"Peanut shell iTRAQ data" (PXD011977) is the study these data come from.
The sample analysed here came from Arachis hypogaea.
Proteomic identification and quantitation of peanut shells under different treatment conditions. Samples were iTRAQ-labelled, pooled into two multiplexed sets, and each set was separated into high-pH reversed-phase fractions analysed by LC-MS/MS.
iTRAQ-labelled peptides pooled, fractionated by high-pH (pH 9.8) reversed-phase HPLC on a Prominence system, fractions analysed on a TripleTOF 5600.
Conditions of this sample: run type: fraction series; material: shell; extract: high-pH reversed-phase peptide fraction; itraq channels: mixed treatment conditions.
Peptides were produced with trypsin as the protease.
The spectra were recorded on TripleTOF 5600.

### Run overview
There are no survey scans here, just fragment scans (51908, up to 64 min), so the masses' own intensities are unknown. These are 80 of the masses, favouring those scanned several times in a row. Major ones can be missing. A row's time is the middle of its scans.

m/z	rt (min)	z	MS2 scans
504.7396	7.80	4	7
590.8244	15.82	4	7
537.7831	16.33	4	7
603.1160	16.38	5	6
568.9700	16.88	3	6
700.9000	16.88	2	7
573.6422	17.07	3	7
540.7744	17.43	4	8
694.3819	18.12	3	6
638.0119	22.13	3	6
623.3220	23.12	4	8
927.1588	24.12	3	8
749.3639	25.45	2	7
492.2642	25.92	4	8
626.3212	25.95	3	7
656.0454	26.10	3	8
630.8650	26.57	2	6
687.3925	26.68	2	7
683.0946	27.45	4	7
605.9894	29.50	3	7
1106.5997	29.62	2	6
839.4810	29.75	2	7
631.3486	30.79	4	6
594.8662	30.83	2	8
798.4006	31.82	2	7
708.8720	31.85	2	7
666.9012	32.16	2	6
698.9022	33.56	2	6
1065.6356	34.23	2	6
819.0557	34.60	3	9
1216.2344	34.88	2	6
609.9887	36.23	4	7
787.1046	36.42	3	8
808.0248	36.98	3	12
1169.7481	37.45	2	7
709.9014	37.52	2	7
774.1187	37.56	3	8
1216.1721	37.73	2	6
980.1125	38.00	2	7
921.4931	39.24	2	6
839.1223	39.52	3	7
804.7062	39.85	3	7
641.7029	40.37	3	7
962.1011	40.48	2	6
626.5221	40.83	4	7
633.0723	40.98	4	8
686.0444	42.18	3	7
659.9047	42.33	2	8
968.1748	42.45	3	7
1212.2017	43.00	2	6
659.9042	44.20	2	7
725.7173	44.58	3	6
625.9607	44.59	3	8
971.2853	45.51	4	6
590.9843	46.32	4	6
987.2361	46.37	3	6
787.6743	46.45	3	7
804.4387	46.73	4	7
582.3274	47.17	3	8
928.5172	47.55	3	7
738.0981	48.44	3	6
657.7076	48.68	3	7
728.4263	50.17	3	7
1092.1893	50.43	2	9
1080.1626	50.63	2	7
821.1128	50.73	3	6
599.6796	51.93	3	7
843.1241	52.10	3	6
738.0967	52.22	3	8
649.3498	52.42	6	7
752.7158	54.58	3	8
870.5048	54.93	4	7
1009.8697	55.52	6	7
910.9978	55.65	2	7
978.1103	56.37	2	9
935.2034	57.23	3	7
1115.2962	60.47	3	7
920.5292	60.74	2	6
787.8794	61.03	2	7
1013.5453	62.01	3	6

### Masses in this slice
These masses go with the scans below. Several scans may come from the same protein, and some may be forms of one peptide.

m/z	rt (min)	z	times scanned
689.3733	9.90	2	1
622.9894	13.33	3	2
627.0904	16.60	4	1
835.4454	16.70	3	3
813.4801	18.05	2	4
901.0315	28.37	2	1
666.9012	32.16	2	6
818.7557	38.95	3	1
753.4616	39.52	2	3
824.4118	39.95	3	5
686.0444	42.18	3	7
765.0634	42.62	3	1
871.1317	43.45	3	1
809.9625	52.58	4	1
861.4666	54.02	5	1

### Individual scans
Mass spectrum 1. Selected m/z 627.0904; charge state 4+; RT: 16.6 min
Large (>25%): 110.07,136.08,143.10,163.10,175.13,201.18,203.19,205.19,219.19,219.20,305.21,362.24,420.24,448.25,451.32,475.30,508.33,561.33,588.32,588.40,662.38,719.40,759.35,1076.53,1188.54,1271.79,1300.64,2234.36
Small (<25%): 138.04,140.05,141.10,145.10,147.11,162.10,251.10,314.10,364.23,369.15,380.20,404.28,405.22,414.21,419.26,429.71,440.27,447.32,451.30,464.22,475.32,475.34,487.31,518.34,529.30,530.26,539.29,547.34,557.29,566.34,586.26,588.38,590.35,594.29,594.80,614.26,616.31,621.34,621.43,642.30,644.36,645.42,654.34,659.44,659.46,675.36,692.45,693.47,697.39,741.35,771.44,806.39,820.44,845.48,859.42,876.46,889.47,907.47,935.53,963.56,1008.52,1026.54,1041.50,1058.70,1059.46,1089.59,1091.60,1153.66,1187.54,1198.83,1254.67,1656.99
Plausible peptides:
1. (itraq8)-DHSDVSNQLYANYAIGK(itraq8) isolated at M+2	80%
2. (itraq8)-DHSDVSNQLYAN(deam)YAIGK(itraq8) isolated at M+1	15%
Deamidation and a 13C precursor both add about 1 Da.
Source protein: Vacuolar proton pump subunit B (Ahy_A09g041904, A0A445BE58)
Annotated peaks, assuming the first: y1 = 451.32 | y2 = 508.33 | y3 = 621.43 | b1 = 420.24 | b4 = 759.35 | b5++ = 429.71 | b7++ = 530.26 | b8 = 1187.54 | b8++ = 594.29 | b9 = 1300.64 | b2-H2O = 539.29 | b4-H2O = 741.35 | b6-H2O++ = 464.22 | b7-H2O = 1041.50 | b9-NH3++ = 642.30 | a2 = 529.30 | imm. H = 110.07 | tag ion = 305.21 | b8 isotope = 1188.54

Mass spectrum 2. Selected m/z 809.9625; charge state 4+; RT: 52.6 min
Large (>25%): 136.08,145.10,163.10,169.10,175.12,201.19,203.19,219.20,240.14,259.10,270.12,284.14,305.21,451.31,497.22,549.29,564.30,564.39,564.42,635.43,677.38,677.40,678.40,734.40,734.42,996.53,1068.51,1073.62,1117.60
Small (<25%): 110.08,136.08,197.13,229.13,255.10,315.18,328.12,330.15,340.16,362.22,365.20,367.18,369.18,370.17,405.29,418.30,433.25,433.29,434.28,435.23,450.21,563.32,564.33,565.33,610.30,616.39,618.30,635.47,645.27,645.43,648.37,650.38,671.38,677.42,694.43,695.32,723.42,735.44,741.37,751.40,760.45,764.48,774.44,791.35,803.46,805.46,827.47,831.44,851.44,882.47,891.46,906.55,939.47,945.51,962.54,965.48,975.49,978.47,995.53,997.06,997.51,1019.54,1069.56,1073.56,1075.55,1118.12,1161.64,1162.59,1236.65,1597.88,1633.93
Plausible peptides:
1. (itraq8)-GAMLGPNQPVILHMLDIEPAAEALK(itraq8)	90%
Source protein: a variant or close relative of malate dehydrogenase (Ahy_B09g097821, A0A444XPX7)
Annotated peaks: y1 = 451.31 | y2 = 564.39 | y3 = 635.43 | y4 = 764.48 | y6 = 906.55 | b1 = 362.22 | b3 = 564.30 | b4 = 677.40 | b5 = 734.42 | b7 = 945.51 | b8 = 1073.56 | b14++ = 882.47 | b16++ = 996.53 | b18++ = 1117.60 | y1-NH3 = 434.28 | y17-H2O++ = 1073.62 | p-H2O++++ = 805.46

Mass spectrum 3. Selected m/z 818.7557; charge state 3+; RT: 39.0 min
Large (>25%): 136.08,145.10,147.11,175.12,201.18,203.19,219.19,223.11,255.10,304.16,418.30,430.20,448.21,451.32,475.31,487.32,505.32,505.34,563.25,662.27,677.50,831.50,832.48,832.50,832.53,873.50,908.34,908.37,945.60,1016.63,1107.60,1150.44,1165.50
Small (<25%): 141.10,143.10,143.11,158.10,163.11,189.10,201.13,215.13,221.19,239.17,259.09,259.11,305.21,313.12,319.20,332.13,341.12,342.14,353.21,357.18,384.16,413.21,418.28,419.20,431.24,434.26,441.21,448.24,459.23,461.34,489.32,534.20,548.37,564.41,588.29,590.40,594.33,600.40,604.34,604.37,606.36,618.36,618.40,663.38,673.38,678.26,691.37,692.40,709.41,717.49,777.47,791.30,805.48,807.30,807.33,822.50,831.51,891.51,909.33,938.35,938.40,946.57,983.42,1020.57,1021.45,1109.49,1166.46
Plausible peptides:
1. (itraq8)-LSLVDLAGSEGSITEDDSGER	99%
Source protein: Kinesin motor domain-containing protein (Ahy_A03g011180, A0A445DPX7)
Annotated peaks: y1 = 175.12 | y2 = 304.16 | y4 = 448.21 | y5 = 563.25 | y6 = 678.26 | y7 = 807.30 | y8 = 908.37 | y9 = 1021.45 | y11 = 1165.50 | b1 = 418.30 | b3 = 618.40 | b4 = 717.49 | b5 = 832.50 | b6 = 945.60 | b7 = 1016.63 | y4-H2O = 430.20 | b2-H2O = 487.32 | b3-H2O = 600.40 | int(DLAG) = 357.18 | tag ion = 305.21

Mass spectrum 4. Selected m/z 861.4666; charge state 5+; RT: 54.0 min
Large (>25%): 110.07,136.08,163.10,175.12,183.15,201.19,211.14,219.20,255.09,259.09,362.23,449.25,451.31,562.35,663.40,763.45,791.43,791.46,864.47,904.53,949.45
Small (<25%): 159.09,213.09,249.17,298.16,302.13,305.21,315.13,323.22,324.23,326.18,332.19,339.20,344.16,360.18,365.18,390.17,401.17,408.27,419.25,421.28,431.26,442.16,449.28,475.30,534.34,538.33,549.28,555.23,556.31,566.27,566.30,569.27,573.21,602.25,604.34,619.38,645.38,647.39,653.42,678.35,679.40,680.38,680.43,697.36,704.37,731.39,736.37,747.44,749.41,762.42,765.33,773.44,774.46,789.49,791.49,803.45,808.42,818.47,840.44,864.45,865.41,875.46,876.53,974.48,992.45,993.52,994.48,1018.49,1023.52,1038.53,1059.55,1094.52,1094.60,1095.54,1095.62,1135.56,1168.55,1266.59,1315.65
Plausible peptides:
1. (itraq8)-GSITQIPILTMPNDDITHPTPDLTGYITEGQIYIDR	60%
Source protein: Vacuolar proton pump subunit B (Ahy_A09g041904, A0A445BE58), if the peptide is right
Annotated peaks: y1 = 175.12 | y4 = 566.30 | y7 = 864.45 | y8 = 993.52 | b1 = 362.23 | b3 = 562.35 | b4 = 663.40 | b5 = 791.46 | b6 = 904.53 | y4-NH3 = 549.28 | b2-H2O = 431.26 | b4-H2O = 645.38 | b5-H2O = 773.44 | a2 = 421.28 | int(EGQ) = 315.13 | int(IPI) = 324.23 | int(PNDD) = 442.16 | int(ITHP) = 449.25 | imm. H = 110.07 | imm. Y = 136.08

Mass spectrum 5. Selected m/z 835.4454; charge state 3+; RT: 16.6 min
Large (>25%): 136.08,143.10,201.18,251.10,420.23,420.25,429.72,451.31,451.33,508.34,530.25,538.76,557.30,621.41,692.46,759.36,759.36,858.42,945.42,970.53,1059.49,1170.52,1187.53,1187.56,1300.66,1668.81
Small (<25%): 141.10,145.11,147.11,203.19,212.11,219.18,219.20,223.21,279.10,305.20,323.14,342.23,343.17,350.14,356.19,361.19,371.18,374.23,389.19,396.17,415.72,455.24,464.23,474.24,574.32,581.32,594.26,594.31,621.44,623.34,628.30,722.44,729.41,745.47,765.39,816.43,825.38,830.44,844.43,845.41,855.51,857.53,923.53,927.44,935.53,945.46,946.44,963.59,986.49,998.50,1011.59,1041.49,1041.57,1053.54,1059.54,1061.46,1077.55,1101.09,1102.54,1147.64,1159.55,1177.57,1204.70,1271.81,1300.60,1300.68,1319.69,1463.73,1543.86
Plausible peptides:
1. (itraq8)-DHSDVSNQLYAN(deam)YAIGK(itraq8)	98%
Source protein: Vacuolar proton pump subunit B (Ahy_A09g041904, A0A445BE58)
Annotated peaks: y1 = 451.31 | y2 = 508.34 | y4 = 692.46 | y5 = 855.51 | y6 = 970.53 | y7 = 1041.57 | b1 = 420.25 | b2 = 557.30 | b4 = 759.36 | b5 = 858.42 | b5++ = 429.72 | b6 = 945.46 | b7 = 1059.49 | b7++ = 530.25 | b8 = 1187.56 | b9 = 1300.66 | b10 = 1463.73 | b12++ = 825.38 | y8-NH3++ = 594.31 | b4-H2O++ = 371.18 | b6-H2O = 927.44 | b6-H2O++ = 464.23 | b7-H2O = 1041.49 | b8-NH3 = 1170.52 | int(N(deam)Y-CO) = 251.10 | int(N(deam)Y) = 279.10 | int(NQL) = 356.19 | imm. Y = 136.08

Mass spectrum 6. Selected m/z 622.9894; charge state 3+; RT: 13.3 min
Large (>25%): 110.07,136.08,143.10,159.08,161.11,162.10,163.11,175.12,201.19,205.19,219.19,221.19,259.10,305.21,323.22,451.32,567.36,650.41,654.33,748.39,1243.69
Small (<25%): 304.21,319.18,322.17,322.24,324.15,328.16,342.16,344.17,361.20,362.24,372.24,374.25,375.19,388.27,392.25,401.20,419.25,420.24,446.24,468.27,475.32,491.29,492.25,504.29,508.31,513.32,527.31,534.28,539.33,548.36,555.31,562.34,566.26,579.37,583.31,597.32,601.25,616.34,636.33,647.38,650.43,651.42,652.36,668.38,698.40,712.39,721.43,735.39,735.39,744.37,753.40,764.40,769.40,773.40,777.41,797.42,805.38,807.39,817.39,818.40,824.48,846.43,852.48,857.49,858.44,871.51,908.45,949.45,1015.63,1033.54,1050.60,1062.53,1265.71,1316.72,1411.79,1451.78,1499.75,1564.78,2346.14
Plausible peptides:
1. (itraq8)-VYTVGPEYAHAEAR	50%
Source protein: Inositol hexakisphosphate and diphosphoinositol-pentakisphosphate kinase (Ahy_A04g017740, A0A445DC04), if the peptide is right
Annotated peaks: y1 = 175.12 | y3 = 375.19 | y4 = 446.24 | y6 = 654.33 | y7 = 817.39 | b2 = 567.36 | b3 = 668.38 | b5 = 824.48 | b7 = 1050.60 | y5-NH3 = 566.26 | y6-H2O = 636.33 | imm. H = 110.07 | imm. Y = 136.08

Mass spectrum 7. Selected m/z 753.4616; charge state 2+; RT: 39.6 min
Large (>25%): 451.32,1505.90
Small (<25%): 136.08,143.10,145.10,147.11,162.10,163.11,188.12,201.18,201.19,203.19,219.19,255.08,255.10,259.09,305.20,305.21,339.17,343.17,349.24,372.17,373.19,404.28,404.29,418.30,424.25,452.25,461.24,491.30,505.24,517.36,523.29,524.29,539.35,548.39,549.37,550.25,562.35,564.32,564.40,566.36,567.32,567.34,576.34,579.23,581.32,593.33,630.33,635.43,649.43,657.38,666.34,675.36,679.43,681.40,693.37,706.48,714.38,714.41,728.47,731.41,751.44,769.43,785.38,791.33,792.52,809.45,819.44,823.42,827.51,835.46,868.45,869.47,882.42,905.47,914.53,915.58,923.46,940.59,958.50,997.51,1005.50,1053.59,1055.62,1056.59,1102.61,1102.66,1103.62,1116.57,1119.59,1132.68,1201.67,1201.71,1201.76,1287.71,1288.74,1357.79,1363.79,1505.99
Plausible peptides:
1. (itraq8)-VYFLLDK(itraq8)	98%
Source protein: Uncharacterized protein (Ahy_A02g008350, A0A445EE91)
Annotated peaks: y1 = 451.32 | y3 = 679.43 | y4 = 792.52 | y6 = 1102.66 | b1 = 404.28 | b2 = 567.34 | b3 = 714.41 | b4 = 827.51 | b5 = 940.59 | b6 = 1055.62 | a2 = 539.35 | imm. Y = 136.08 | tag ion = 305.21

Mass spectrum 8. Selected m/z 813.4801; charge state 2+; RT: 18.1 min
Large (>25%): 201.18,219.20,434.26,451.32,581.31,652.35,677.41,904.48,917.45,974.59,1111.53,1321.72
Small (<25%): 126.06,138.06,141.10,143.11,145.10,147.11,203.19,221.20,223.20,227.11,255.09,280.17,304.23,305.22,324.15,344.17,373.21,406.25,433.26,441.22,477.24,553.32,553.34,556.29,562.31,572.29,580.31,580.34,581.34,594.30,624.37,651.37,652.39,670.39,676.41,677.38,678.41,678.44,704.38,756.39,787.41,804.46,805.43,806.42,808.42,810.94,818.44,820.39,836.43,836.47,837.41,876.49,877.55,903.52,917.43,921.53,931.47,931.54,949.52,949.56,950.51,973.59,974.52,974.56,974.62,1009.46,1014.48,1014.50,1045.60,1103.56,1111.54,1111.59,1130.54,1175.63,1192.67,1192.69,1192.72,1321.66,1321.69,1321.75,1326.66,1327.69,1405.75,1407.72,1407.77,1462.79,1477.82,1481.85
Plausible peptides:
1. (itraq8)-EFAPSIPEK(itraq8)	95%
Source protein: malate dehydrogenase (Ahy_B09g097821, A0A444XPX7)
Annotated peaks: y1 = 451.32 | y3 = 677.41 | y6 = 974.59 | y7 = 1045.60 | y8 = 1192.69 | b1 = 434.26 | b2 = 581.31 | b3 = 652.35 | b6 = 949.52 | b8 = 1175.63 | b5-H2O = 818.44 | a1 = 406.25 | a2 = 553.32 | a3 = 624.37 | p-H2O++ = 804.46

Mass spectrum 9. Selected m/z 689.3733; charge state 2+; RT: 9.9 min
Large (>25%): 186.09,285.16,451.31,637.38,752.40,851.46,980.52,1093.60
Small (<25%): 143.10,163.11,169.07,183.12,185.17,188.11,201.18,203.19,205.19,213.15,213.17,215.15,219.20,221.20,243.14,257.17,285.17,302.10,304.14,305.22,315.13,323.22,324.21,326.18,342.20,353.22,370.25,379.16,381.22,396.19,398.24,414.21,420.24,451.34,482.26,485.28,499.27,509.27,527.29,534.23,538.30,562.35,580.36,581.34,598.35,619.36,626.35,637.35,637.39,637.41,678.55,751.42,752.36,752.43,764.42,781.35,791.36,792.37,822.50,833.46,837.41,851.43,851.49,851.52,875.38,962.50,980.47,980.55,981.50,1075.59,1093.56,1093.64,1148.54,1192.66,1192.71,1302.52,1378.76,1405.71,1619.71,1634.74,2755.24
Plausible peptides:
1. GQVLEVDGEK(itraq8)	99%
Source protein: Vacuolar proton pump subunit B (Ahy_A09g041904, A0A445BE58)
Annotated peaks: y1 = 451.31 | y2 = 580.36 | y3 = 637.38 | y4 = 752.40 | y5 = 851.49 | y6 = 980.52 | y7 = 1093.60 | y8 = 1192.66 | b2 = 186.09 | b3 = 285.16 | b4 = 398.24 | b5 = 527.29 | b6 = 626.35 | y2-H2O = 562.35 | y5-H2O = 833.46 | y6-H2O = 962.50 | y7-H2O = 1075.59 | y7-H2O++ = 538.30 | b4-NH3 = 381.22 | b5-H2O = 509.27 | a4 = 370.25 | a6 = 598.35 | int(VLE) = 342.20

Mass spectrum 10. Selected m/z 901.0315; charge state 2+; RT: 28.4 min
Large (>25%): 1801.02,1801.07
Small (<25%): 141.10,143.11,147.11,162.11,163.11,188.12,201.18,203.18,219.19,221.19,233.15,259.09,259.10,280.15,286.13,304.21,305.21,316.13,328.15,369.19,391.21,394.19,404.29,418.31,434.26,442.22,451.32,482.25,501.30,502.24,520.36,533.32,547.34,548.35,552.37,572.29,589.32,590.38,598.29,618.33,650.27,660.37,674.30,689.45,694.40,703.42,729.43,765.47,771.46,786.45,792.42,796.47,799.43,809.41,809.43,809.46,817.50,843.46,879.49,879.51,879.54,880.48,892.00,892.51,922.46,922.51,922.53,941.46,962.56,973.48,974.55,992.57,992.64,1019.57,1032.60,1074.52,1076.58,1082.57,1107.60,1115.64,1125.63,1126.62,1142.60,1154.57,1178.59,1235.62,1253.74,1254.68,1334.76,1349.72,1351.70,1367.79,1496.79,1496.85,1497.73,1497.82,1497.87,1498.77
Plausible peptides:
1. (itraq8)-ELFDLPTETK(itraq8)	99%
Source protein: Fe2OG dioxygenase domain-containing protein (Ahy_A02g008576, A0A445EFE8)
Annotated peaks: y1 = 451.32 | y2 = 552.37 | y5 = 879.51 | y7 = 1107.60 | y8 = 1254.68 | y9 = 1367.79 | b1 = 434.26 | b2 = 547.34 | b3 = 694.40 | b4 = 809.43 | b5 = 922.53 | b6 = 1019.57 | p-H2O++ = 892.00 | p-NH3++ = 892.51 | p = 1801.02

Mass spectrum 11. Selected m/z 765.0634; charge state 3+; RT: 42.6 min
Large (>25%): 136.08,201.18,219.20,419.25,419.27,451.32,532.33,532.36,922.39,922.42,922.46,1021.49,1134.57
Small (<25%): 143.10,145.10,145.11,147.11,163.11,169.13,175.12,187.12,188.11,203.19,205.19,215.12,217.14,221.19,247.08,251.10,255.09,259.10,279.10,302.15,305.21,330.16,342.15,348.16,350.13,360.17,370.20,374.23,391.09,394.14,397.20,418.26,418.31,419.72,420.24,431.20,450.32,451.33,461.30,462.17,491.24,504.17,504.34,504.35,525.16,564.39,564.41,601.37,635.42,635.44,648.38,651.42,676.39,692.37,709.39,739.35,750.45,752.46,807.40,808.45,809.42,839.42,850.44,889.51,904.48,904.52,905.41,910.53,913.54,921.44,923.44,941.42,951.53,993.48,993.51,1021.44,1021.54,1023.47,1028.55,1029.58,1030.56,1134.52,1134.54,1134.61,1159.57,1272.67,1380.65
Plausible peptides:
1. (itraq8)-NIC(cam)DDVLMDYDALK(itraq8)	99%
Source protein: NADH dehydrogenase [ubiquinone] flavoprotein 1, mitochondrial (DS421_19g659390, A0A6B9VDM5)
Annotated peaks: y1 = 451.32 | y2 = 564.39 | y3 = 635.44 | y5 = 913.54 | y6 = 1028.55 | y8 = 1272.67 | b1 = 419.25 | b2 = 532.33 | b3 = 692.37 | b4 = 807.40 | b5 = 922.42 | b6 = 1021.49 | b7 = 1134.57 | b9 = 1380.65 | b5-NH3 = 905.41 | a2 = 504.35 | int(YDA) = 350.13 | int(C(cam)DD) = 391.09 | int(IC(cam)DD) = 504.17 | int(MDYD) = 525.16 | imm. Y = 136.08 | tag ion = 305.21

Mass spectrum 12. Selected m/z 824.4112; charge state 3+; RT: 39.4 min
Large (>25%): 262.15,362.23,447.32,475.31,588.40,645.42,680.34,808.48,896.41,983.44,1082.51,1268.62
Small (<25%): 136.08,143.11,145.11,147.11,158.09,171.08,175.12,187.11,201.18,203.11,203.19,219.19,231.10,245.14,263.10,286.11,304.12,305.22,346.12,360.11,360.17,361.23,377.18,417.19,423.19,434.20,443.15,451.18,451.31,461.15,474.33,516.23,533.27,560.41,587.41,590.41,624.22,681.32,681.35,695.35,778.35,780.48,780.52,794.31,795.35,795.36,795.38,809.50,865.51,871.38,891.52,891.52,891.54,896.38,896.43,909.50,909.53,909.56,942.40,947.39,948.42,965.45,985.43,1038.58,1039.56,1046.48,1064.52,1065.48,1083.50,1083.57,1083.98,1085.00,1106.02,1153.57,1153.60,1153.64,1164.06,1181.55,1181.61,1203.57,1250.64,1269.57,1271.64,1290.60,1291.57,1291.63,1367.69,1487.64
Plausible peptides: none found

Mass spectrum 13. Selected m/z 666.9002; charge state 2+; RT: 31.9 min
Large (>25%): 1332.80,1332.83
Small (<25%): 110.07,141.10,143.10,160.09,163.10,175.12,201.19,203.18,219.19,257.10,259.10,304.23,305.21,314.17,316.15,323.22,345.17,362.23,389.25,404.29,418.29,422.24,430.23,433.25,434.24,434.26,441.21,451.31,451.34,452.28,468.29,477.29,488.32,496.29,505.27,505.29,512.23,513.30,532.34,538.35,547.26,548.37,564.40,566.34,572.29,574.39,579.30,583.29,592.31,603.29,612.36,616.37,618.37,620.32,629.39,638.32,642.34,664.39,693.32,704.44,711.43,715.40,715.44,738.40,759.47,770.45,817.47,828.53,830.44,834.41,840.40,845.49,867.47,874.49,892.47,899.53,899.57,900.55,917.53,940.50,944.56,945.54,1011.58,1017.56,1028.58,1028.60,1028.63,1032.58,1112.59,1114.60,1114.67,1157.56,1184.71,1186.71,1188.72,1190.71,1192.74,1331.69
Plausible peptides:
1. (itraq8)-EALVQVLTR	90%
Source protein: K Homology domain-containing protein (Ahy_B10g105540, A0A444X8C6)
Annotated peaks: y1 = 175.12 | y3 = 389.25 | y4 = 488.32 | y5 = 616.37 | y6 = 715.44 | y7 = 828.53 | y8 = 899.57 | b1 = 434.26 | b2 = 505.29 | b3 = 618.37 | b6 = 944.56 | a2 = 477.29 | tag ion = 305.21

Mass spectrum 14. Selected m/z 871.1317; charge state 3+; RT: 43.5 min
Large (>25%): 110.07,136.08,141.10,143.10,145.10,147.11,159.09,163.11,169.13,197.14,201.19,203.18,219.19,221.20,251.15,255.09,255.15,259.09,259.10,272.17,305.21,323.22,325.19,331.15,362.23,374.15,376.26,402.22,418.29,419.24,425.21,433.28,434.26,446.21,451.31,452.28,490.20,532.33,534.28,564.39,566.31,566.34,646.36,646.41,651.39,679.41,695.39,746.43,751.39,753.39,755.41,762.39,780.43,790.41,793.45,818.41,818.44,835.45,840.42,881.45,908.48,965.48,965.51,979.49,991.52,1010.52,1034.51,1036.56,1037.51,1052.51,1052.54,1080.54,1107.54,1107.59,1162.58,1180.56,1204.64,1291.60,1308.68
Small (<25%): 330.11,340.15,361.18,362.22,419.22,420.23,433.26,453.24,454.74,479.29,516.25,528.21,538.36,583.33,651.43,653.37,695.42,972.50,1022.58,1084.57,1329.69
Plausible peptides:
1. (itraq8)-FNLNDAGAPVQQSFGDLNFPR	99%
Source protein: Uncharacterized protein (Ahy_A07g031573, A0A445C4D0)
Annotated peaks: y2 = 272.17 | y3 = 419.24 | y5 = 646.36 | y7 = 818.41 | y8 = 965.48 | y9 = 1052.51 | y10 = 1180.56 | y20++ = 1080.54 | b1 = 452.28 | b3 = 679.41 | b4 = 793.45 | b5 = 908.48 | b7 = 1036.56 | b8 = 1107.59 | b9 = 1204.64 | y2-NH3 = 255.15 | y3-NH3 = 402.22 | y4-NH3 = 516.25 | y9-H2O = 1034.51 | y10-H2O = 1162.58 | y11-NH3 = 1291.60 | tag ion = 305.21

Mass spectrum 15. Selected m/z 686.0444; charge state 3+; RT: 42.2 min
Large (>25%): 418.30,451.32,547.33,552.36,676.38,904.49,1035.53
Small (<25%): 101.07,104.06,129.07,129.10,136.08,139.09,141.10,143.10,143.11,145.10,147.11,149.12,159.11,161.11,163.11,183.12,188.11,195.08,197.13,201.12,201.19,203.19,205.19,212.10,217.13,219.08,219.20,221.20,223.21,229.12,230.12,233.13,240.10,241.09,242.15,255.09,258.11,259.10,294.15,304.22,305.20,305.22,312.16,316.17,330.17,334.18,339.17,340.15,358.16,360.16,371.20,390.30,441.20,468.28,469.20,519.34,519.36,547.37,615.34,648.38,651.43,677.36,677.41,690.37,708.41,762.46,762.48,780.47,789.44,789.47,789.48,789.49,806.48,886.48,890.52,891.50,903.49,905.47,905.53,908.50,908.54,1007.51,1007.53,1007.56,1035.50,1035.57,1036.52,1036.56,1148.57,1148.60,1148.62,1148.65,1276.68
Plausible peptides:
1. (itraq8)-LEEIDMLQEVTK(itraq8)	99%
Source protein: NADH dehydrogenase [ubiquinone] flavoprotein 1, mitochondrial (DS421_19g659390, A0A6B9VDM5)
Annotated peaks: y1 = 451.32 | y2 = 552.36 | y3 = 651.43 | y4 = 780.47 | y5 = 908.54 | b1 = 418.30 | b2 = 547.33 | b3 = 676.38 | b4 = 789.47 | b5 = 904.49 | b6 = 1035.53 | b7 = 1148.62 | b8 = 1276.68 | y4-H2O = 762.46 | y5-H2O = 890.52 | y5-NH3 = 891.50 | b5-H2O = 886.48 | a1 = 390.30 | a2 = 519.34 | a3 = 648.38 | a6 = 1007.53 | int(VT) = 201.12 | int(LQ) = 242.15 | int(EVT-H2O) = 312.16 | int(EVT) = 330.17 | imm. M = 104.06

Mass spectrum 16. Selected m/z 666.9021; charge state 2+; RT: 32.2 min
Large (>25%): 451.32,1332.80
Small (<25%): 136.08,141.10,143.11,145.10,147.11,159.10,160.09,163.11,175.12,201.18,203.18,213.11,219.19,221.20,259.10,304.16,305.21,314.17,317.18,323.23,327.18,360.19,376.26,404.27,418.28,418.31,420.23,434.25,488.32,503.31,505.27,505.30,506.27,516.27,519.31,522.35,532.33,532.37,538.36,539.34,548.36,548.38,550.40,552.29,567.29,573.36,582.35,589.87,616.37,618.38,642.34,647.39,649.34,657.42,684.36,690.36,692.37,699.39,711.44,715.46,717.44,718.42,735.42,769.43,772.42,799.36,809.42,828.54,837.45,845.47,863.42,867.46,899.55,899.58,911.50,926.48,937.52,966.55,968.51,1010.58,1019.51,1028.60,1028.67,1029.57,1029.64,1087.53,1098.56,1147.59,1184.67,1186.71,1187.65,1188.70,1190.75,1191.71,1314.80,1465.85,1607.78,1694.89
The same precursor as scan 13 and at about the same time. Shared peaks include that scan's b2, b3, y1, y4, y5, y7 and y8.
Plausible peptides:
1. (itraq8)-EALVQVLTR	90%
Source protein: K Homology domain-containing protein (Ahy_B10g105540, A0A444X8C6)
Annotated peaks: y1 = 175.12 | y4 = 488.32 | y5 = 616.37 | y6 = 715.46 | y7 = 828.54 | y8 = 899.58 | b1 = 434.25 | b2 = 505.30 | b3 = 618.38 | b4 = 717.44

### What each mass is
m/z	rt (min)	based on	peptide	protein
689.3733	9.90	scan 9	GQVLEVDGEK(itraq8)	Vacuolar proton pump subunit B (A0A445BE58)
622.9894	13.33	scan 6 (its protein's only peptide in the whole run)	(itraq8)-VYTVGPEYAHAEAR (only a guess)	Inositol hexakisphosphate and diphosphoinositol-pentakisphosphate kinase (A0A445DC04), if the peptide is right (rests on one peptide)
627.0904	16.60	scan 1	(itraq8)-DHSDVSNQLYANYAIGK(itraq8) isolated at M+2 (uncertain)	Vacuolar proton pump subunit B (A0A445BE58)
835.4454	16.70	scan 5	(itraq8)-DHSDVSNQLYAN(deam)YAIGK(itraq8)	Vacuolar proton pump subunit B (A0A445BE58)
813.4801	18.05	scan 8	(itraq8)-EFAPSIPEK(itraq8)	malate dehydrogenase (A0A444XPX7)
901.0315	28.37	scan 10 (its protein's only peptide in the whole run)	(itraq8)-ELFDLPTETK(itraq8)	Fe2OG dioxygenase domain-containing protein (A0A445EFE8) (rests on one peptide)
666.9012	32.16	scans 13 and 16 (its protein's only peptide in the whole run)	(itraq8)-EALVQVLTR	K Homology domain-containing protein (A0A444X8C6) (rests on one peptide)
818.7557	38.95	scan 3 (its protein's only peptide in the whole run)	(itraq8)-LSLVDLAGSEGSITEDDSGER	Kinesin motor domain-containing protein (A0A445DPX7) (rests on one peptide)
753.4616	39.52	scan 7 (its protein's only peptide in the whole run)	(itraq8)-VYFLLDK(itraq8)	Uncharacterized protein (A0A445EE91) (rests on one peptide)
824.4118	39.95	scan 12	unassigned	-
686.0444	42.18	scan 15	(itraq8)-LEEIDMLQEVTK(itraq8)	NADH dehydrogenase [ubiquinone] flavoprotein 1, mitochondrial (A0A6B9VDM5)
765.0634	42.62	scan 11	(itraq8)-NIC(cam)DDVLMDYDALK(itraq8)	NADH dehydrogenase [ubiquinone] flavoprotein 1, mitochondrial (A0A6B9VDM5)
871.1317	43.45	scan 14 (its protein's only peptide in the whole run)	(itraq8)-FNLNDAGAPVQQSFGDLNFPR	Uncharacterized protein (A0A445C4D0) (rests on one peptide)
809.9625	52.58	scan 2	(itraq8)-GAMLGPNQPVILHMLDIEPAAEALK(itraq8)	a variant or close relative of malate dehydrogenase (A0A444XPX7)
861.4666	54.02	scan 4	(itraq8)-GSITQIPILTMPNDDITHPTPDLTGYITEGQIYIDR (uncertain)	Vacuolar proton pump subunit B (A0A445BE58), if the peptide is right

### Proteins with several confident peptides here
- Scans 1, 5 and 9: 2 peptides of Vacuolar proton pump subunit B (Ahy_A09g041904, A0A445BE58). These scans cover residues 57-66 and 408-424 of its 557 residues. Scan 4 may belong here too.
- Scans 2 and 8: 2 peptides of malate dehydrogenase (Ahy_B09g097821, A0A444XPX7) or of its close relatives.
- Scans 11 and 15: 2 peptides of NADH dehydrogenase [ubiquinone] flavoprotein 1, mitochondrial (DS421_19g659390, A0A6B9VDM5). These scans cover residues 350-363 and 426-437 of its 483 residues.